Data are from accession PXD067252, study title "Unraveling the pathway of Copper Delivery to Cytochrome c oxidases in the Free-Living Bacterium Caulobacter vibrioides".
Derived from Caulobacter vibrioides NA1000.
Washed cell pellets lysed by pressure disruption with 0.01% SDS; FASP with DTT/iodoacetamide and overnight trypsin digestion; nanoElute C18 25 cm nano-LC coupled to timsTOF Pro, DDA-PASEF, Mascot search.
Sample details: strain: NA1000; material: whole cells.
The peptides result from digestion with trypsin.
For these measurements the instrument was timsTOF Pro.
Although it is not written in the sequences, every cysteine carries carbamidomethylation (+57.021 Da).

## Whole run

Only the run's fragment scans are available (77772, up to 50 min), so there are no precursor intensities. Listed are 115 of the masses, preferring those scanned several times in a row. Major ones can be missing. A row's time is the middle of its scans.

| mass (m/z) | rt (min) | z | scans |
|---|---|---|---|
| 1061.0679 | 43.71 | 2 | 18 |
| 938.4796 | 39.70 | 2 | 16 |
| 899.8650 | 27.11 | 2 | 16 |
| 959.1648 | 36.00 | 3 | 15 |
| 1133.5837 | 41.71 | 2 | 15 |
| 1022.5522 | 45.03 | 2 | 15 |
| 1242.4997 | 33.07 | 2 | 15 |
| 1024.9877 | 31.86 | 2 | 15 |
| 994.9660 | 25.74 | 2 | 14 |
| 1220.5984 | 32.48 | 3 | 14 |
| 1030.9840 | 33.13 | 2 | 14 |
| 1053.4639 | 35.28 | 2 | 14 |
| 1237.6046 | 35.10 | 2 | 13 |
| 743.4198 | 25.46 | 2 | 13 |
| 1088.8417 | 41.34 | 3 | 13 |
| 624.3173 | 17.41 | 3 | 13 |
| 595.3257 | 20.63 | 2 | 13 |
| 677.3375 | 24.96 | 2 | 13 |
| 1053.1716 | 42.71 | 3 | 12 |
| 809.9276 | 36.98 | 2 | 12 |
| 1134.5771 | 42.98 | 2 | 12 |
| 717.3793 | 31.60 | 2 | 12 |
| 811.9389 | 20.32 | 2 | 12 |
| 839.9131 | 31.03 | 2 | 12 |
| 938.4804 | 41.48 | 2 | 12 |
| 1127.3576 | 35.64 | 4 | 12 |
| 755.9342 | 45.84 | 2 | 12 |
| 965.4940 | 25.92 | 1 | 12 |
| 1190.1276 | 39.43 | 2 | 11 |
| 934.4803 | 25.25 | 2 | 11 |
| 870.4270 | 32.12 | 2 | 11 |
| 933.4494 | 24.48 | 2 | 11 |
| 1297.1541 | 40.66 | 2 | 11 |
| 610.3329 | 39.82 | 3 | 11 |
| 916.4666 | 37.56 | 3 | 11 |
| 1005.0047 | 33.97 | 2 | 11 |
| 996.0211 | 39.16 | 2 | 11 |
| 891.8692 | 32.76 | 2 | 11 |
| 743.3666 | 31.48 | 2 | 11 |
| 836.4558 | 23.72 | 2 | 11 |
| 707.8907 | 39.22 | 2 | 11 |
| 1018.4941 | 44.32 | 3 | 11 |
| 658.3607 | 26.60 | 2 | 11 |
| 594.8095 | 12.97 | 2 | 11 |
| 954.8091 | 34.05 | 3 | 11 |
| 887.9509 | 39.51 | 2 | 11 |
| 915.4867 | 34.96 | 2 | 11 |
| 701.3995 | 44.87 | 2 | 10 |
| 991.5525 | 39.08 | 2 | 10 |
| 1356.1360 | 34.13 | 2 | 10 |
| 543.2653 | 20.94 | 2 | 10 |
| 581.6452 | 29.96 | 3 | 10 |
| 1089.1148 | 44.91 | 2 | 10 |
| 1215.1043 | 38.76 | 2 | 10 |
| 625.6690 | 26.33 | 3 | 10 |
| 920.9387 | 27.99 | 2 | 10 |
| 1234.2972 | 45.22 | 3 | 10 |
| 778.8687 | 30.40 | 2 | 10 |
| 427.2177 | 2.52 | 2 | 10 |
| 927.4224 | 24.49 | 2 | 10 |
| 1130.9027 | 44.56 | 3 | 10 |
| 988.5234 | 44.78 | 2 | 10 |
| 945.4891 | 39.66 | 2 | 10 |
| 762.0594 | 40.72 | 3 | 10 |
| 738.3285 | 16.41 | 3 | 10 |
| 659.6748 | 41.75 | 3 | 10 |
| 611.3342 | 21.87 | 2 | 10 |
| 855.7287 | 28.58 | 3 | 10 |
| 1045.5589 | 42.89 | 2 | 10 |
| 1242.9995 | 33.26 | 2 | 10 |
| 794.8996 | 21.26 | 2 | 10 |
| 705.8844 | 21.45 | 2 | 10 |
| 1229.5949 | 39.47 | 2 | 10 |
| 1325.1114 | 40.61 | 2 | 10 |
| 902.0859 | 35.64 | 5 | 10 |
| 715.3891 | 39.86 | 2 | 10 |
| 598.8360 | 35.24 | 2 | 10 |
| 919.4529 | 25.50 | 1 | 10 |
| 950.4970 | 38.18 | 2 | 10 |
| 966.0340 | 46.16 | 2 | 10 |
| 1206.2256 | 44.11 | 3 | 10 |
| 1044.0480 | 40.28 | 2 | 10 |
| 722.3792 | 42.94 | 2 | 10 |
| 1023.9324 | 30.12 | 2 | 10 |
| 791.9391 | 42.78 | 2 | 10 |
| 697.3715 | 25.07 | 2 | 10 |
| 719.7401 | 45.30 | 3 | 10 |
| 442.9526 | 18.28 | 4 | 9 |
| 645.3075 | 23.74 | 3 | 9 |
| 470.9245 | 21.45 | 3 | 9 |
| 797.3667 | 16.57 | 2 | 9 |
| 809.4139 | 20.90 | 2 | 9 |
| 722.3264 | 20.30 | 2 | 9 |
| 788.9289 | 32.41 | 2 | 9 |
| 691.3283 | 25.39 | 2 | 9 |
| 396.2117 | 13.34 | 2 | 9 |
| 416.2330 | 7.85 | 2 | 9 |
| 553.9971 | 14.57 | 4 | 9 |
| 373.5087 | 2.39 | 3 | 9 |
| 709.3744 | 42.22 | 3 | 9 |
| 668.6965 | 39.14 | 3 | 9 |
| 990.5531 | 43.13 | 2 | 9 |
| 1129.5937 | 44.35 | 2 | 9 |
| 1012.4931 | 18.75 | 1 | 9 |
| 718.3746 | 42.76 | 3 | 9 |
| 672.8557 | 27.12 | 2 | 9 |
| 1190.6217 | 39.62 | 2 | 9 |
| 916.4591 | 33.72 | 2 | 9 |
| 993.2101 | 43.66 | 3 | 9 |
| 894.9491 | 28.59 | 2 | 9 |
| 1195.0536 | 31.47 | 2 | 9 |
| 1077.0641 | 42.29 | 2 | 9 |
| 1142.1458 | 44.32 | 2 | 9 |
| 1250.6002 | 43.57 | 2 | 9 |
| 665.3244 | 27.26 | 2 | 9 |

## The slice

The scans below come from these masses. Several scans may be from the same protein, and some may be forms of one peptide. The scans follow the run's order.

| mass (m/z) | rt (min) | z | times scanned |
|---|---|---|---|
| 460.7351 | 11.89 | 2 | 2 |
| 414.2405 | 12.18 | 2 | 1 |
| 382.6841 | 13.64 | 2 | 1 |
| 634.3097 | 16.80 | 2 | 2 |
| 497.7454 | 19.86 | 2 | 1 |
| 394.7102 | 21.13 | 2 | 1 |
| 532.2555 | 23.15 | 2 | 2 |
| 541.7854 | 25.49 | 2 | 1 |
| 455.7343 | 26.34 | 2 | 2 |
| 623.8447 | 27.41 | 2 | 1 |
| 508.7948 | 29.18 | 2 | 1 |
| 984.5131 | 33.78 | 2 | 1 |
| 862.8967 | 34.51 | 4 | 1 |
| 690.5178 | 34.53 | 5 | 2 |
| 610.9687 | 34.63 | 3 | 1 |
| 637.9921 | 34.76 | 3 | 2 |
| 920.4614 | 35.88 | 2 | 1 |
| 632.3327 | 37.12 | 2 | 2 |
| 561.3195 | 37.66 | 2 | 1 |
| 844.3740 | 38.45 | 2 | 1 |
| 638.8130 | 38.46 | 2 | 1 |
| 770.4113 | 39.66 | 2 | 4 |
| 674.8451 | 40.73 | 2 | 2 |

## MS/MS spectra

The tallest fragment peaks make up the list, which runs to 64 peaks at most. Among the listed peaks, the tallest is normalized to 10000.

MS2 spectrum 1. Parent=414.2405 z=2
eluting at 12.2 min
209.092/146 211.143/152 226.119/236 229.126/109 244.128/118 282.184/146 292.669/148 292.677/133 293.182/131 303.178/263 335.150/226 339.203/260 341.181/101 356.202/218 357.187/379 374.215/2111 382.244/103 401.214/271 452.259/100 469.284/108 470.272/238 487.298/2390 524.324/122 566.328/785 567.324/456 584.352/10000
Match: DKPLAGAR
Assignment confidence: almost certain, 99%
From: M14 peptidase-family protein (CCNA_01036, A0A0H3C6B8)
Explained peaks:
  211.143 int(PL)
  226.119 b_2-H2O+
  229.126 y_2-NH3+
  244.128 b_2+
  292.677 y_6++
  303.178 y_3+
  339.203 int(PLAG)
  341.181 b_3+
  356.202 y_4-H2O+
  357.187 y_4-NH3+
  374.215 y_4+
  470.272 y_5-NH3+
  487.298 y_5+
  567.324 y_6-NH3+
  584.352 y_6+

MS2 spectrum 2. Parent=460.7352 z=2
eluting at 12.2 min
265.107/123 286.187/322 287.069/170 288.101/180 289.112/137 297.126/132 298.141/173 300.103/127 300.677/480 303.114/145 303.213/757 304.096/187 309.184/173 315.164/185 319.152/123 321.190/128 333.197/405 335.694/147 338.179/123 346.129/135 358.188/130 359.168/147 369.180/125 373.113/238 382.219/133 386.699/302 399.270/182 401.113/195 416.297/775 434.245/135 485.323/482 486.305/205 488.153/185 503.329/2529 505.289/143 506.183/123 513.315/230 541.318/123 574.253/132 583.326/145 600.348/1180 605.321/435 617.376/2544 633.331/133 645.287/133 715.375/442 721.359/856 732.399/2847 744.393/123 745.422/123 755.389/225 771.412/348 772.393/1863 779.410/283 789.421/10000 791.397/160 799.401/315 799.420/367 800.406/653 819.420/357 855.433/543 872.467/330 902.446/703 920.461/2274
Match: MGDNSIKR
Assignment confidence: almost certain, 99%
From: M14 peptidase-family protein (CCNA_01036, A0A0H3C6B8)
Explained peaks:
  286.187 y_2-NH3+
  300.677 y_5-NH3++
  303.213 y_2+
  304.096 b_3+
  315.164 int(NSI)
  358.188 y_6-NH3++
  386.699 y_7-NH3++
  399.270 y_3-NH3+
  401.113 b_4-NH3+
  416.297 y_3+
  485.323 y_4-H2O+
  486.305 y_4-NH3+
  503.329 y_4+
  600.348 y_5-NH3+
  617.376 y_5+
  715.375 y_6-NH3+
  732.399 y_6+
  771.412 y_7-H2O+
  772.393 y_7-NH3+
  789.421 y_7+
  920.461 prec+

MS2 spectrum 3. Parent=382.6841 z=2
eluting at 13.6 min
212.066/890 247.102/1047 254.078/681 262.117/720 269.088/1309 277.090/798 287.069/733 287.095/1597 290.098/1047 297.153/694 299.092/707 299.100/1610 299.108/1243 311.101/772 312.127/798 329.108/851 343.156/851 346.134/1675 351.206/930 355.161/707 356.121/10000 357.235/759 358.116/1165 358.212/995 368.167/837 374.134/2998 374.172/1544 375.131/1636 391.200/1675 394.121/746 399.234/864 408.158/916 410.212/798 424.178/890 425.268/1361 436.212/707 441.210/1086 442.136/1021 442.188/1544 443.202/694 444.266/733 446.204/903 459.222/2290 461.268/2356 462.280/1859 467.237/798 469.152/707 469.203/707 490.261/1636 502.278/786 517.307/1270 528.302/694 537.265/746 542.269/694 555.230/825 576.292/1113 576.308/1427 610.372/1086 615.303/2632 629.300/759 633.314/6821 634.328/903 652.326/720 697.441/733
Relative to scan 2, the neutral mass is about 156.10 Da lighter. Moved by the same mass: that scan's y_5+ to 461.268 (y_4+ here), y_6+ to 576.292 (y_5+ here), y_7+ to 633.314 (y_6+ here).
Match: MGDNSIK
Assignment confidence: about even, 60%
Runners-up: other [about even, 40%]
From: M14 peptidase-family protein (CCNA_01036, A0A0H3C6B8), if the peptide is right
Explained peaks:
  374.172 prec-NH3++
  461.268 y_4+
  576.292 y_5+
  615.303 y_6-H2O+
  633.314 y_6+

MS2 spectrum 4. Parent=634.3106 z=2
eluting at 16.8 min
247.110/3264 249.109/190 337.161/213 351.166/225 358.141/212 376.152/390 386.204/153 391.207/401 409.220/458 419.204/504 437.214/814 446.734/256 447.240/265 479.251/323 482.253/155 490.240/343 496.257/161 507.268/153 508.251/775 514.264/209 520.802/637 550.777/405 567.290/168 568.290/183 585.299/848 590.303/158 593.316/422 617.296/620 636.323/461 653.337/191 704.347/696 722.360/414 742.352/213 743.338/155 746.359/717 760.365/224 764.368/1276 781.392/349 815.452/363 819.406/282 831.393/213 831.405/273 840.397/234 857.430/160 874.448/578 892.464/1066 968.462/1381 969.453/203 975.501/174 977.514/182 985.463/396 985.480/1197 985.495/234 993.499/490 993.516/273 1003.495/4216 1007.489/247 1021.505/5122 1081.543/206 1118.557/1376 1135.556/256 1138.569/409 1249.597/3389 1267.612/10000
Match: unknown

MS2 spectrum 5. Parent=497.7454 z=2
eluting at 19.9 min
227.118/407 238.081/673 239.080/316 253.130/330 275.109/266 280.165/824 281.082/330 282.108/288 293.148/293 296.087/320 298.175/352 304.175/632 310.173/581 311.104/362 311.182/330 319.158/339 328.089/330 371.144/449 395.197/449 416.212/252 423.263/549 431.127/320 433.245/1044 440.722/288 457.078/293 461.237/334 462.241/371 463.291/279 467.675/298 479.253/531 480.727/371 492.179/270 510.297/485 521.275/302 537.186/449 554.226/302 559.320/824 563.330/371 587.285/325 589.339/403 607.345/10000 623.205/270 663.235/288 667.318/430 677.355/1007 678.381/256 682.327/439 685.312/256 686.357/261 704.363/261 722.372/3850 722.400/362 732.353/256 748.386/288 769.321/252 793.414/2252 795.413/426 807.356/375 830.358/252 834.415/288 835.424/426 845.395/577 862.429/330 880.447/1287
Match: GGSADPSLYK
Assignment confidence: almost certain, 99%
From: M14 peptidase-family protein (CCNA_01036, A0A0H3C6B8)
Explained peaks:
  280.165 int(PSL-H2O)
  293.148 y_2-NH3+
  298.175 int(PSL)
  304.175 y_5++
  310.173 y_2+
  423.263 y_3+
  440.722 y_8++
  461.237 int(PSLY)
  510.297 y_4+
  554.226 b_7-H2O+
  589.339 y_5-H2O+
  607.345 y_5+
  685.312 b_8+
  704.363 y_6-H2O+
  722.372 y_6+
  793.414 y_7+
  830.358 b_9-H2O+
  862.429 y_8-H2O+
  880.447 y_8+

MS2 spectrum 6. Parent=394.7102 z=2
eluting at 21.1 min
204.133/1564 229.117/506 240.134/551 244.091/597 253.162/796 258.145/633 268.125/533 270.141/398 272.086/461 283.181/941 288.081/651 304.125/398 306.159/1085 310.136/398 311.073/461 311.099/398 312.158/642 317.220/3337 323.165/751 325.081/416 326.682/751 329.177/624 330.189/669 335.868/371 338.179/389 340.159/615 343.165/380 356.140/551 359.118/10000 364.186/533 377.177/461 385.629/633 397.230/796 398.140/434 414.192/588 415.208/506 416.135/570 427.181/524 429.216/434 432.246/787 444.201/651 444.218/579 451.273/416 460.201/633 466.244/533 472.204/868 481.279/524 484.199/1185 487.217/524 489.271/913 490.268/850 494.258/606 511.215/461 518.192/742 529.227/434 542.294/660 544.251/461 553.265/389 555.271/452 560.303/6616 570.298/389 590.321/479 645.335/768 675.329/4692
Match: LDAGDIGK
Assignment confidence: almost certain, 99%
From: M14 peptidase-family protein (CCNA_01036, A0A0H3C6B8)
Explained peaks:
  204.133 y_2+
  229.117 b_2+
  244.091 int(DAG)
  317.220 y_3+
  359.118 int(DAGD)
  432.246 y_4+
  472.204 b_5+
  489.271 y_5+
  542.294 y_6-H2O+
  560.303 y_6+
  675.329 y_7+

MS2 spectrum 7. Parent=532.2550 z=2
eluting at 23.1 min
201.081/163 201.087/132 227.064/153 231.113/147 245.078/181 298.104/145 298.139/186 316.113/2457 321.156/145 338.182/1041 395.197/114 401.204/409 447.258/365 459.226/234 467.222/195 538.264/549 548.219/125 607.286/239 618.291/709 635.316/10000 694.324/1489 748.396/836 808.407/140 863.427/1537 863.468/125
Match: AEDIPAEYR
Assignment confidence: almost certain, 99%
From: M14 peptidase-family protein (CCNA_01036, A0A0H3C6B8)
Explained peaks:
  201.087 b_2+
  227.064 int(ED-H2O)
  245.078 int(ED)
  298.104 b_3-H2O+
  298.139 int(PAE)
  316.113 b_3+
  321.156 y_2-NH3+
  338.182 y_2+
  467.222 y_3+
  538.264 y_4+
  618.291 y_5-NH3+
  635.316 y_5+
  748.396 y_6+
  863.427 y_7+

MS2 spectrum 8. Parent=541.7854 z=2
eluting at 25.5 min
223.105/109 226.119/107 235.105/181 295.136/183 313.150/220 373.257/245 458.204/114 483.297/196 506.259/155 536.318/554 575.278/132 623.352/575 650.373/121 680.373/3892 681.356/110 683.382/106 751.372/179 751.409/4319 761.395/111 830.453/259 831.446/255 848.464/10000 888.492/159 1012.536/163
Match: AYPAGSYVVR
Assignment confidence: almost certain, 99%
From: M14 peptidase-family protein (CCNA_01036, A0A0H3C6B8)
Explained peaks:
  226.119 int(PAG)
  235.105 b_2+
  313.150 int(PAGS)
  373.257 y_3+
  506.259 y_9++
  536.318 y_4+
  575.278 int(PAGSYV)
  623.352 y_5+
  680.373 y_6+
  751.409 y_7+
  830.453 y_8-H2O+
  831.446 y_8-NH3+
  848.464 y_8+

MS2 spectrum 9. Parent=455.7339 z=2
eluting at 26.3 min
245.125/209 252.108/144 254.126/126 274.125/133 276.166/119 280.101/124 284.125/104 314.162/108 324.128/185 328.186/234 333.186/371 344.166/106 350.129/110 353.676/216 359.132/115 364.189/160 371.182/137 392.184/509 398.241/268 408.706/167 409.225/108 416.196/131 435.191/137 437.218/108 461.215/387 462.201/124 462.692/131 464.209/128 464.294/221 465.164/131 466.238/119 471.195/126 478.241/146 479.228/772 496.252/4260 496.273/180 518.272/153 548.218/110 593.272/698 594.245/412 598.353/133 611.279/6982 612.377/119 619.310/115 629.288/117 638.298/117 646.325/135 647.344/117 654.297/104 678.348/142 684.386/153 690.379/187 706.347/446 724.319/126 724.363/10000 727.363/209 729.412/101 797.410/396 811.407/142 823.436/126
Match: SVLDYASR
Assignment confidence: almost certain, 99%
From: M14 peptidase-family protein (CCNA_01036, A0A0H3C6B8)
Explained peaks:
  245.125 y_2-NH3+
  328.186 int(VLD)
  333.186 y_3+
  353.676 y_6-H2O++
  392.184 int(LDY)
  478.241 y_4-H2O+
  479.228 y_4-NH3+
  496.252 y_4+
  593.272 y_5-H2O+
  611.279 y_5+
  706.347 y_6-H2O+
  724.363 y_6+
  823.436 y_7+

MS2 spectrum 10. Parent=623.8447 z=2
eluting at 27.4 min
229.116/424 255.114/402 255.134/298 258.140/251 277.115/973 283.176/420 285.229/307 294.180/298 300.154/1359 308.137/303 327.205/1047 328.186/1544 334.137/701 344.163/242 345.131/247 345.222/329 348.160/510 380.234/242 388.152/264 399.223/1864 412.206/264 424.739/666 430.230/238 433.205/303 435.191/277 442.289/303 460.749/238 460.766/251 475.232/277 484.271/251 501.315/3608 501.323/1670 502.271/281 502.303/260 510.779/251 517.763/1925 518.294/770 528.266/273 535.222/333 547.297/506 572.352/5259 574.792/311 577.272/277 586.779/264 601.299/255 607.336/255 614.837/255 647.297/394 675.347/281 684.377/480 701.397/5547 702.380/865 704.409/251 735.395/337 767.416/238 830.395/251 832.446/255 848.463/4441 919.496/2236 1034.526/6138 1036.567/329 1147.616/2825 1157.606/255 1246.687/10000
Match: VLDAFEAPTKR
Assignment confidence: almost certain, 99%
From: M14 peptidase-family protein (CCNA_01036, A0A0H3C6B8)
Explained peaks:
  300.154 int(LDA)
  327.205 int(PTK)
  328.186 b_3+
  334.137 int(DAF)
  399.223 b_4+
  424.739 y_7++
  501.315 y_4+
  517.763 y_9++
  528.266 b_10-NH3++
  572.352 y_5+
  614.837 prec-H2O++
  675.347 b_6+
  684.377 y_6-NH3+
  701.397 y_6+
  848.463 y_7+
  919.496 y_8+
  1034.526 y_9+
  1147.616 y_10+
  1246.687 prec+

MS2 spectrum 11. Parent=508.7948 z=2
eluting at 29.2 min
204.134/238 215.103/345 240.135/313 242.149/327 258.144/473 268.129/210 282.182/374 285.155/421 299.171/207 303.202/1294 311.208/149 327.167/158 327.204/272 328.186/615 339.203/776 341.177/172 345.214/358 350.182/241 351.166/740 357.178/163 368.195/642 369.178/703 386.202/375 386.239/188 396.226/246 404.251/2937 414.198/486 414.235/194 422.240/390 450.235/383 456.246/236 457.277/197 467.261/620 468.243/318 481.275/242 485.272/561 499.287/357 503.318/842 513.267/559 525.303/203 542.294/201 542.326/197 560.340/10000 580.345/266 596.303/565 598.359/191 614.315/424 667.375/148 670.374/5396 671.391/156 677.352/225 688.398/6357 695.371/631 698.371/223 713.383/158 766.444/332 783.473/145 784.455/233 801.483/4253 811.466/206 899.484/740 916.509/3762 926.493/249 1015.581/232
Match: none found
Seems to contain ions of: VDIQGVTVGK (2+), giving y_2+ 204.134, b_2+ 215.103, y_3+ 303.202, b_3+ 328.186, y_4+ 404.251, b_4+ 456.246, y_5+ 503.318, b_5+ 513.267, y_6+ 560.340, y_7+ 688.398, b_7+ 713.383, y_8+ 801.483, y_9+ 916.509

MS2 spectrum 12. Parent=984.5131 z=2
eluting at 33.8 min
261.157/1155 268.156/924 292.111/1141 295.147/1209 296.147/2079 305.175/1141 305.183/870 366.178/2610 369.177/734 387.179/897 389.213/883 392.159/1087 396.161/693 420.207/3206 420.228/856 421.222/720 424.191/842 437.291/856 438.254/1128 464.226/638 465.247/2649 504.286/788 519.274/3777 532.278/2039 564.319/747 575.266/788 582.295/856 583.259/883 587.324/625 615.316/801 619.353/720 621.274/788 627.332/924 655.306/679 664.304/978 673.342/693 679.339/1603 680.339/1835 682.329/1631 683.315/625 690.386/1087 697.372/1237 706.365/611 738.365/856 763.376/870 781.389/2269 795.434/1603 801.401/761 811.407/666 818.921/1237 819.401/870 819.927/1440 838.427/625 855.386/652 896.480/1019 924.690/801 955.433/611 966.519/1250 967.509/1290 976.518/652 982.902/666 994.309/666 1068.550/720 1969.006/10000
Match: FLAGPEGEVTATVGSYNKK
Assignment confidence: highly likely, 90%
From: TonB dependent receptor (CCNA_02743, A0A0H3C9W4)
Explained peaks:
  261.157 b_2+
  389.213 b_4+
  615.316 b_6+
  679.339 y_6-NH3+
  781.389 y_15-H2O++
  795.434 y_7+
  818.921 y_16++
  896.480 y_8+
  967.509 y_9+
  1068.550 y_10+

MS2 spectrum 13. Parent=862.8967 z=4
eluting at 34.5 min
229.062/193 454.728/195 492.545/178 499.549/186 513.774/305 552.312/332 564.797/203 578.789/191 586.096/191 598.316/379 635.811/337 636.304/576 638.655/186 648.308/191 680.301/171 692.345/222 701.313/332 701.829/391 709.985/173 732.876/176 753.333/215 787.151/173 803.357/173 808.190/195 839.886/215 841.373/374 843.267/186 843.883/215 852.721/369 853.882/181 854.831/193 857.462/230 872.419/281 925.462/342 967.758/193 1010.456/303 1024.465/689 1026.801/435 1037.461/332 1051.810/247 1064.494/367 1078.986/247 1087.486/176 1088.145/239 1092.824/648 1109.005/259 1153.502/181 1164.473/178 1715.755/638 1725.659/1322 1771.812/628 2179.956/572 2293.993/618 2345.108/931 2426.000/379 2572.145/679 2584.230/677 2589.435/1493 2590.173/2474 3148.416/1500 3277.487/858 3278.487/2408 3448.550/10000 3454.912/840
Match: TAQAYRPHVMDMFEPQDHPHDTEYPGGPPK
Assignment confidence: highly likely, 90%
From: M14 peptidase-family protein (CCNA_01036, A0A0H3C6B8)
Explained peaks:
  454.728 b_8-NH3++
  552.312 y_6+
  635.811 b_11++
  701.313 b_12++
  925.462 b_8+
  1024.465 y_18++
  1092.824 y_28+++
  1771.812 y_16+
  2293.993 y_20+
  3148.416 y_27+
  3448.550 prec+

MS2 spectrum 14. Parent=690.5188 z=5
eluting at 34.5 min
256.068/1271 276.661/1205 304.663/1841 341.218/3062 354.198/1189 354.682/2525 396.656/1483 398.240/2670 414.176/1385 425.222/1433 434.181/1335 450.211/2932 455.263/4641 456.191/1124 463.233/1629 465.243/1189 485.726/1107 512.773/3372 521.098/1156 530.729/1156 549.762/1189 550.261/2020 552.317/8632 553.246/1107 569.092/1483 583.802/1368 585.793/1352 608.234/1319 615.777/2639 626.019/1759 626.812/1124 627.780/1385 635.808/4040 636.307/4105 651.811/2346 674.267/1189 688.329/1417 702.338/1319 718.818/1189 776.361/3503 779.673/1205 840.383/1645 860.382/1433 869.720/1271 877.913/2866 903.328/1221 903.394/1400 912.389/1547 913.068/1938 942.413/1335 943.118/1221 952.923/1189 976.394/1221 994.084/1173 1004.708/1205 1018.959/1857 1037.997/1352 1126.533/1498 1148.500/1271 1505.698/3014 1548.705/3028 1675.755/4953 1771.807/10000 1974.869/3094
The same neutral mass as scan 13, at another charge and at about the same time. Shared peaks include that scan's b_11++, y_6+ and y_16+.
Match: TAQAYRPHVMDMFEPQDHPHDTEYPGGPPK
Assignment confidence: highly likely, 90%
From: M14 peptidase-family protein (CCNA_01036, A0A0H3C6B8)
Explained peaks:
  276.661 y_6++
  341.218 y_3+
  398.240 y_4+
  455.263 y_5+
  463.233 b_8++
  512.773 b_9++
  552.317 y_6+
  635.808 b_11++
  636.307 b_11++ iso1
  942.413 y_17-NH3++
  1548.705 b_13+
  1771.807 y_16+

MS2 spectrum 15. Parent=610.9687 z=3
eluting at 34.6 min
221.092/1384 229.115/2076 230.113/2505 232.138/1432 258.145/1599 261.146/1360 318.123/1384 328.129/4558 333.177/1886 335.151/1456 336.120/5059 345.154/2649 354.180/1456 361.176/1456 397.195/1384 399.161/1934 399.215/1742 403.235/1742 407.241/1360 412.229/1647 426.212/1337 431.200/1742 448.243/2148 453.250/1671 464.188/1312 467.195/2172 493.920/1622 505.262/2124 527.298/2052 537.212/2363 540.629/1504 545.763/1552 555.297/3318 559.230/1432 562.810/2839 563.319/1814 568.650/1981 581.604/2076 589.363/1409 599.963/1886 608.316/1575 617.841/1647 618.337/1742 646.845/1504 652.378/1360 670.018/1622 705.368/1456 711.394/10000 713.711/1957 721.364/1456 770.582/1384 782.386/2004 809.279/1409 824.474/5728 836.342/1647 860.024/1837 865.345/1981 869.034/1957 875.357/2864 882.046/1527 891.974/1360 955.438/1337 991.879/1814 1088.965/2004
Match: GYDWGQAGATLGVSHVGR
Assignment confidence: highly likely, 90%
From: TonB dependent receptor (CCNA_02743, A0A0H3C9W4)
Explained peaks:
  221.092 b_2+
  230.113 int(GAT)
  232.138 y_2+
  336.120 b_3+
  527.298 y_11++
  555.297 y_5+
  562.810 y_12++
  617.841 y_13-H2O++
  618.337 y_13-NH3++
  646.845 y_14-NH3++
  711.394 y_7+
  824.474 y_8+

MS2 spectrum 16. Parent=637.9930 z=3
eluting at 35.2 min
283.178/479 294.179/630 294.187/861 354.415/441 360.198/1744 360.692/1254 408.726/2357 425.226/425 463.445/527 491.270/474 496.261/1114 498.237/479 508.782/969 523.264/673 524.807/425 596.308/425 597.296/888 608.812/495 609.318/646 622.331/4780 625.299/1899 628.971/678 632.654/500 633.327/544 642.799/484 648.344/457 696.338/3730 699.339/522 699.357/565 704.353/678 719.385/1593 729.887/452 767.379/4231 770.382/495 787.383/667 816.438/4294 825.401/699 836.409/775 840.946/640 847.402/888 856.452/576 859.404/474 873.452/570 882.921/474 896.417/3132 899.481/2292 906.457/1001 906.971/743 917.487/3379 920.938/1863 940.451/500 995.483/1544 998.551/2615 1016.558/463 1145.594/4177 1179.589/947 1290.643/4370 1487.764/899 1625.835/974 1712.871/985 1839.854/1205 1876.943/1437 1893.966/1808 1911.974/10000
Match: no reliable match

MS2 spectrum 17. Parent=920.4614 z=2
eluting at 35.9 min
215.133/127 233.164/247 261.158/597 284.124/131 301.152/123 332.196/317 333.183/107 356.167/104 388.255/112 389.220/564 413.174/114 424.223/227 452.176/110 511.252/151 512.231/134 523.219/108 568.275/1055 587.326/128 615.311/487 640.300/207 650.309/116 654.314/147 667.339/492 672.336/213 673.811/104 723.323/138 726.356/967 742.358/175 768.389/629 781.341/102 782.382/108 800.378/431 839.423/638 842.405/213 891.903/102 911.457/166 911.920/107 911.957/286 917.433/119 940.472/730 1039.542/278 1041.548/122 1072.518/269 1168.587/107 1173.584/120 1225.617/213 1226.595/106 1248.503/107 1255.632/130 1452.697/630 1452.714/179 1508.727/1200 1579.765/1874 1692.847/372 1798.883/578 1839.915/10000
Against scan 12, this peptide measures about 128.10 Da lighter. Recurring here: scan 12's b_2+, b_4+ and b_6+. Shifted by that mass: that scan's y_7+ to 667.339 (y_6+ here), y_8+ to 768.389 (y_7+ here), y_9+ to 839.423 (y_8+ here).
Match: FLAGPEGEVTATVGSYNK
Assignment confidence: almost certain, 99%
From: TonB dependent receptor (CCNA_02743, A0A0H3C9W4)
Explained peaks:
  233.164 a_2+
  261.158 b_2+
  284.124 int(GPE)
  332.196 b_3+
  389.220 b_4+
  424.223 y_3+
  511.252 y_4+
  568.275 y_5+
  615.311 b_6+
  650.309 y_6-NH3+
  654.314 b_7-H2O+
  667.339 y_6+
  672.336 b_7+
  726.356 y_14++
  768.389 y_7+
  839.423 y_8+
  911.457 prec-H2O++
  911.957 prec-NH3++
  940.472 y_9+
  1039.542 y_10+
  1072.518 b_11+
  1168.587 y_11+
  1173.584 b_12+
  1225.617 y_12+
  1508.727 y_15+
  1579.765 b_16+
  1692.847 y_17+
  1839.915 prec+

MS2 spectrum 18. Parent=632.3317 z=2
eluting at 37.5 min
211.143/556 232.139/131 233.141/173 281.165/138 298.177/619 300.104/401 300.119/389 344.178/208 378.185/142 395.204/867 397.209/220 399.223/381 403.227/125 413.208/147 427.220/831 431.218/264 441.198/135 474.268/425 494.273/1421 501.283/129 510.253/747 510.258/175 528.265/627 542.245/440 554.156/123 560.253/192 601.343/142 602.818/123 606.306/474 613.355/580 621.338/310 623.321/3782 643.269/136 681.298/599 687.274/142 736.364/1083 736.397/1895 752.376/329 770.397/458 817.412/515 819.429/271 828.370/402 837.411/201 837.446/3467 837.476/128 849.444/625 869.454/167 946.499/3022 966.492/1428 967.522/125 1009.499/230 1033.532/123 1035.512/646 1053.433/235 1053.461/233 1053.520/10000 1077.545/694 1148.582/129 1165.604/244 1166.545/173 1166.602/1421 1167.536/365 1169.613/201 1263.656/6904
Match: unidentified
Seems to contain ions of: ANMPIDFAVER (2+), giving y_3+ 403.227, y_4+ 474.268, y_5+ 621.338, y_6+ 736.364, y_7+ 849.444, y_8+ 946.499, y_9+ 1077.545

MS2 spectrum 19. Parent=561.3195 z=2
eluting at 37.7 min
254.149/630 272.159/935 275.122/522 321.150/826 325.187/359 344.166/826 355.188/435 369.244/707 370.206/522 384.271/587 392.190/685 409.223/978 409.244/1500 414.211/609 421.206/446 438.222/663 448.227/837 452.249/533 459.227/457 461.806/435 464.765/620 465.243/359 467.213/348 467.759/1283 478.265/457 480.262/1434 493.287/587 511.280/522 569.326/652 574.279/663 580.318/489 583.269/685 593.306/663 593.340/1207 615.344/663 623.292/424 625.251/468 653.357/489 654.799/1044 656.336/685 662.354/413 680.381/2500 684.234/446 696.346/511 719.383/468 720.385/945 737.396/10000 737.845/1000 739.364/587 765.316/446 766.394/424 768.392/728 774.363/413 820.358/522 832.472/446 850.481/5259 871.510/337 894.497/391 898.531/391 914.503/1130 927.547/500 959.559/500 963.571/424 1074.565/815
Match: GTLIGSLAAYR
Assignment confidence: almost certain, 99%
From: TonB dependent receptor (CCNA_02743, A0A0H3C9W4)
Explained peaks:
  254.149 b_3-H2O+
  272.159 b_3+
  321.150 y_2-NH3+
  392.190 y_3-NH3+
  409.223 y_3+
  480.262 y_4+
  511.280 b_6-H2O+
  593.340 y_5+
  662.354 y_6-H2O+
  680.381 y_6+
  719.383 y_7-H2O+
  720.385 y_7-NH3+
  737.396 y_7+
  832.472 y_8-H2O+
  850.481 y_8+
  963.571 y_9+

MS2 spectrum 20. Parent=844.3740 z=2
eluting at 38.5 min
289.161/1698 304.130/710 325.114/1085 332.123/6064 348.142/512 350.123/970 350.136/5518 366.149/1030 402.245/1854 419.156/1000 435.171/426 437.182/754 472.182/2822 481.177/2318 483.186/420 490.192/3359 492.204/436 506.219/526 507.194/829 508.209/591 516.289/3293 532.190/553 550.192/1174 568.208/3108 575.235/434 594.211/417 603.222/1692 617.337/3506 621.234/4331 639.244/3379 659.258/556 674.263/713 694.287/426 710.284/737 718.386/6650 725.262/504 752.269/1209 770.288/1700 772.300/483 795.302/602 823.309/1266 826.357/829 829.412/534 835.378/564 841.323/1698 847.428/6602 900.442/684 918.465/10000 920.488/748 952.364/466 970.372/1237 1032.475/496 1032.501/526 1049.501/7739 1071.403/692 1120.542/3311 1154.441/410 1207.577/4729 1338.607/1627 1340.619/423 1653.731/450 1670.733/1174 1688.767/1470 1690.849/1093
Match: DSFMSAMAETTNINR
Assignment confidence: almost certain, 99%
From: M14 peptidase-family protein (CCNA_01036, A0A0H3C6B8)
Explained peaks:
  289.161 y_2+
  332.123 b_3-H2O+
  350.136 b_3+
  366.149 int(SFM)
  402.245 y_3+
  481.177 b_4+
  516.289 y_4+
  550.192 b_5-H2O+
  568.208 b_5+
  617.337 y_5+
  621.234 b_6-H2O+
  639.244 b_6+
  718.386 y_6+
  752.269 b_7-H2O+
  770.288 b_7+
  823.309 b_8-H2O+
  829.412 y_7-H2O+
  835.378 prec-H2O++
  841.323 b_8+
  847.428 y_7+
  918.465 y_8+
  952.364 b_9-H2O+
  970.372 b_9+
  1032.475 y_9-NH3+
  1049.501 y_9+
  1071.403 b_10+
  1120.542 y_10+
  1154.441 b_11-H2O+
  1207.577 y_11+
  1338.607 y_12+

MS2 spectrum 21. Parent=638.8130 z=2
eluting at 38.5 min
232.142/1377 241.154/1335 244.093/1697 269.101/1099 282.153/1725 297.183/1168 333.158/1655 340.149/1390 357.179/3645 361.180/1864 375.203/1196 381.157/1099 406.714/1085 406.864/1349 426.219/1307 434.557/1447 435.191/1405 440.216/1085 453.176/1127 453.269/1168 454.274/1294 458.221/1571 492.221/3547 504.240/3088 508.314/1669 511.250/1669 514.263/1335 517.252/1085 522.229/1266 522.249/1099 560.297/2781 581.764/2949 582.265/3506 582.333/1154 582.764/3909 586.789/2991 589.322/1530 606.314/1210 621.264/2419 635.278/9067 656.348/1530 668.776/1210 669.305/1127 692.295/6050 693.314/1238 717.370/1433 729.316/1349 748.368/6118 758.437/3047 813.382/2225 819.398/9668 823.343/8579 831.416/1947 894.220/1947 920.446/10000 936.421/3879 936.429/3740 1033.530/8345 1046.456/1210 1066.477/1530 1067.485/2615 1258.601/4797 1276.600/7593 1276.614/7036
Match: NELTAIMEEAR
Assignment confidence: almost certain, 99%
From: TetR-family transcriptional regulator (CCNA_02745, A0A0H3CBC7)
Explained peaks:
  244.093 b_2+
  340.149 b_3-NH3+
  357.179 b_3+
  375.203 y_3+
  440.216 b_4-H2O+
  458.221 b_4+
  504.240 y_4+
  511.250 b_5-H2O+
  635.278 y_5+
  748.368 y_6+
  819.398 y_7+
  920.446 y_8+
  1033.530 y_9+
  1276.614 prec+
Probably co-isolated: LPELMAEAMDR (2+), giving b_4+ 453.269, y_4+ 492.221, y_5+ 621.264, y_7+ 823.343, y_8+ 936.429

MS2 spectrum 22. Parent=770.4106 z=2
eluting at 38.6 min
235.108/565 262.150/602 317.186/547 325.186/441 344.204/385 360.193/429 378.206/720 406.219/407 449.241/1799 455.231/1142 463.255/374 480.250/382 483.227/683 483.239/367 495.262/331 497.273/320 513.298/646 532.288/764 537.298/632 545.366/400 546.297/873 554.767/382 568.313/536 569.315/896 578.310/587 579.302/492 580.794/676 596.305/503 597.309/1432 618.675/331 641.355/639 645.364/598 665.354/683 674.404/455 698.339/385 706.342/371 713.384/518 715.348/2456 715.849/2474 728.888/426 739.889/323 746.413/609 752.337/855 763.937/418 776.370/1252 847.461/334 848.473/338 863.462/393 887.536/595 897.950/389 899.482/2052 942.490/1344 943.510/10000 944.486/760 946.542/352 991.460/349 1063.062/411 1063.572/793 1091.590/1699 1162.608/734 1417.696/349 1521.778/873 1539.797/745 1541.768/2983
Match: LTYAFPTTLGAASAR
Assignment confidence: almost certain, 99%
From: TonB dependent receptor (CCNA_02743, A0A0H3C9W4)
Explained peaks:
  360.193 b_3-H2O+
  378.206 b_3+
  449.241 b_4+
  532.288 y_6+
  537.298 y_11-H2O++
  546.297 y_11++
  568.313 a_5+
  596.305 b_5+
  645.364 y_7+
  746.413 y_8+
  847.461 y_9+
  1091.590 y_11+
  1162.608 y_12+

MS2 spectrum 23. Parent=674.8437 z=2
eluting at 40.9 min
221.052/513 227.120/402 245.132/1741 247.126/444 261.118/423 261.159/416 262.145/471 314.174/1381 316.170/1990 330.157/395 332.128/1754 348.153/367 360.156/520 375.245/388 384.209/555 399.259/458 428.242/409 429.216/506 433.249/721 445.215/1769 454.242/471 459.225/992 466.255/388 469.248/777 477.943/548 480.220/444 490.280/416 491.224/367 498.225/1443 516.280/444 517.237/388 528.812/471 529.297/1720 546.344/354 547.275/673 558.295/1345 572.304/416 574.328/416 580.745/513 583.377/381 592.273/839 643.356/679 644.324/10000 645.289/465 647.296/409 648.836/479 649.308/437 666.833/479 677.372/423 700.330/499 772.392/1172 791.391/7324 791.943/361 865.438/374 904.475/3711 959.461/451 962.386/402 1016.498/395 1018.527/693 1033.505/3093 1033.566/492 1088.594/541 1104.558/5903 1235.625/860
Match: LMAELFPDVADK
Assignment confidence: almost certain, 99%
From: TetR-family transcriptional regulator (CCNA_02745, A0A0H3CBC7)
Explained peaks:
  227.120 b_2-H2O+
  245.132 b_2+
  261.159 int(LF)
  316.170 b_3+
  332.128 int(MAE)
  360.156 int(FPD)
  445.215 b_4+
  459.225 int(FPDV)
  547.275 y_5+
  558.295 b_5+
  644.324 y_6+
  791.391 y_7+
  904.475 y_8+
  1016.498 b_9+
  1033.505 y_9+
  1104.558 y_10+

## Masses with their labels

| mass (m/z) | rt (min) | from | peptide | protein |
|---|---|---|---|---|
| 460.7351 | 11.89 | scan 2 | MGDNSIKR | M14 peptidase-family protein (A0A0H3C6B8) |
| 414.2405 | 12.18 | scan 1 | DKPLAGAR | M14 peptidase-family protein (A0A0H3C6B8) |
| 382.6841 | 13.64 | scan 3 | MGDNSIK (uncertain) | M14 peptidase-family protein (A0A0H3C6B8), if the peptide is right |
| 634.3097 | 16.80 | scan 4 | unknown | - |
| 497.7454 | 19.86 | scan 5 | GGSADPSLYK | M14 peptidase-family protein (A0A0H3C6B8) |
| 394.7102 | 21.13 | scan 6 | LDAGDIGK | M14 peptidase-family protein (A0A0H3C6B8) |
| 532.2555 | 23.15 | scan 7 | AEDIPAEYR | M14 peptidase-family protein (A0A0H3C6B8) |
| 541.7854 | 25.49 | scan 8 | AYPAGSYVVR | M14 peptidase-family protein (A0A0H3C6B8) |
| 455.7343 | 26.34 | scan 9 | SVLDYASR | M14 peptidase-family protein (A0A0H3C6B8) |
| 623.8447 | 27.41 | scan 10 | VLDAFEAPTKR | M14 peptidase-family protein (A0A0H3C6B8) |
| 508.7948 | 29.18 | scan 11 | unknown | - |
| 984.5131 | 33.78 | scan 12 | FLAGPEGEVTATVGSYNKK | TonB dependent receptor (A0A0H3C9W4) |
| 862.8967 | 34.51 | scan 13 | TAQAYRPHVMDMFEPQDHPHDTEYPGGPPK | M14 peptidase-family protein (A0A0H3C6B8) |
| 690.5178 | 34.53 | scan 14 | TAQAYRPHVMDMFEPQDHPHDTEYPGGPPK | M14 peptidase-family protein (A0A0H3C6B8) |
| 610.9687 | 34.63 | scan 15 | GYDWGQAGATLGVSHVGR | TonB dependent receptor (A0A0H3C9W4) |
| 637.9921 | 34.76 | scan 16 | unknown | - |
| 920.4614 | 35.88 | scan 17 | FLAGPEGEVTATVGSYNK | TonB dependent receptor (A0A0H3C9W4) |
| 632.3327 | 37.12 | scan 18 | unknown | - |
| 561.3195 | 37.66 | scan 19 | GTLIGSLAAYR | TonB dependent receptor (A0A0H3C9W4) |
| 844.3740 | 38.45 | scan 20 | DSFMSAMAETTNINR | M14 peptidase-family protein (A0A0H3C6B8) |
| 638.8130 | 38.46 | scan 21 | NELTAIMEEAR | TetR-family transcriptional regulator (A0A0H3CBC7) |
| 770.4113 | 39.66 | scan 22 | LTYAFPTTLGAASAR | TonB dependent receptor (A0A0H3C9W4) |
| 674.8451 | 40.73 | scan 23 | LMAELFPDVADK | TetR-family transcriptional regulator (A0A0H3CBC7) |

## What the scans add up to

- Scans 1, 2, 5, 6, 7, 8, 9, 10, 13, 14 and 20: 10 peptides of M14 peptidase-family protein (CCNA_01036, A0A0H3C6B8). These scans cover residues 243-257, 399-406, 418-425, 447-464, 517-556, 577-587, 725-732 and 763-771 of its 949 residues. Scan 3 may belong here too.
- Scans 12, 15, 17, 19 and 22: 5 peptides of TonB dependent receptor (CCNA_02743, A0A0H3C9W4). These scans cover residues 176-194, 403-417, 594-604 and 714-731 of its 802 residues.
- Scans 21 and 23: 2 peptides of TetR-family transcriptional regulator (CCNA_02745, A0A0H3CBC7). These scans cover residues 131-141 and 148-159 of its 213 residues.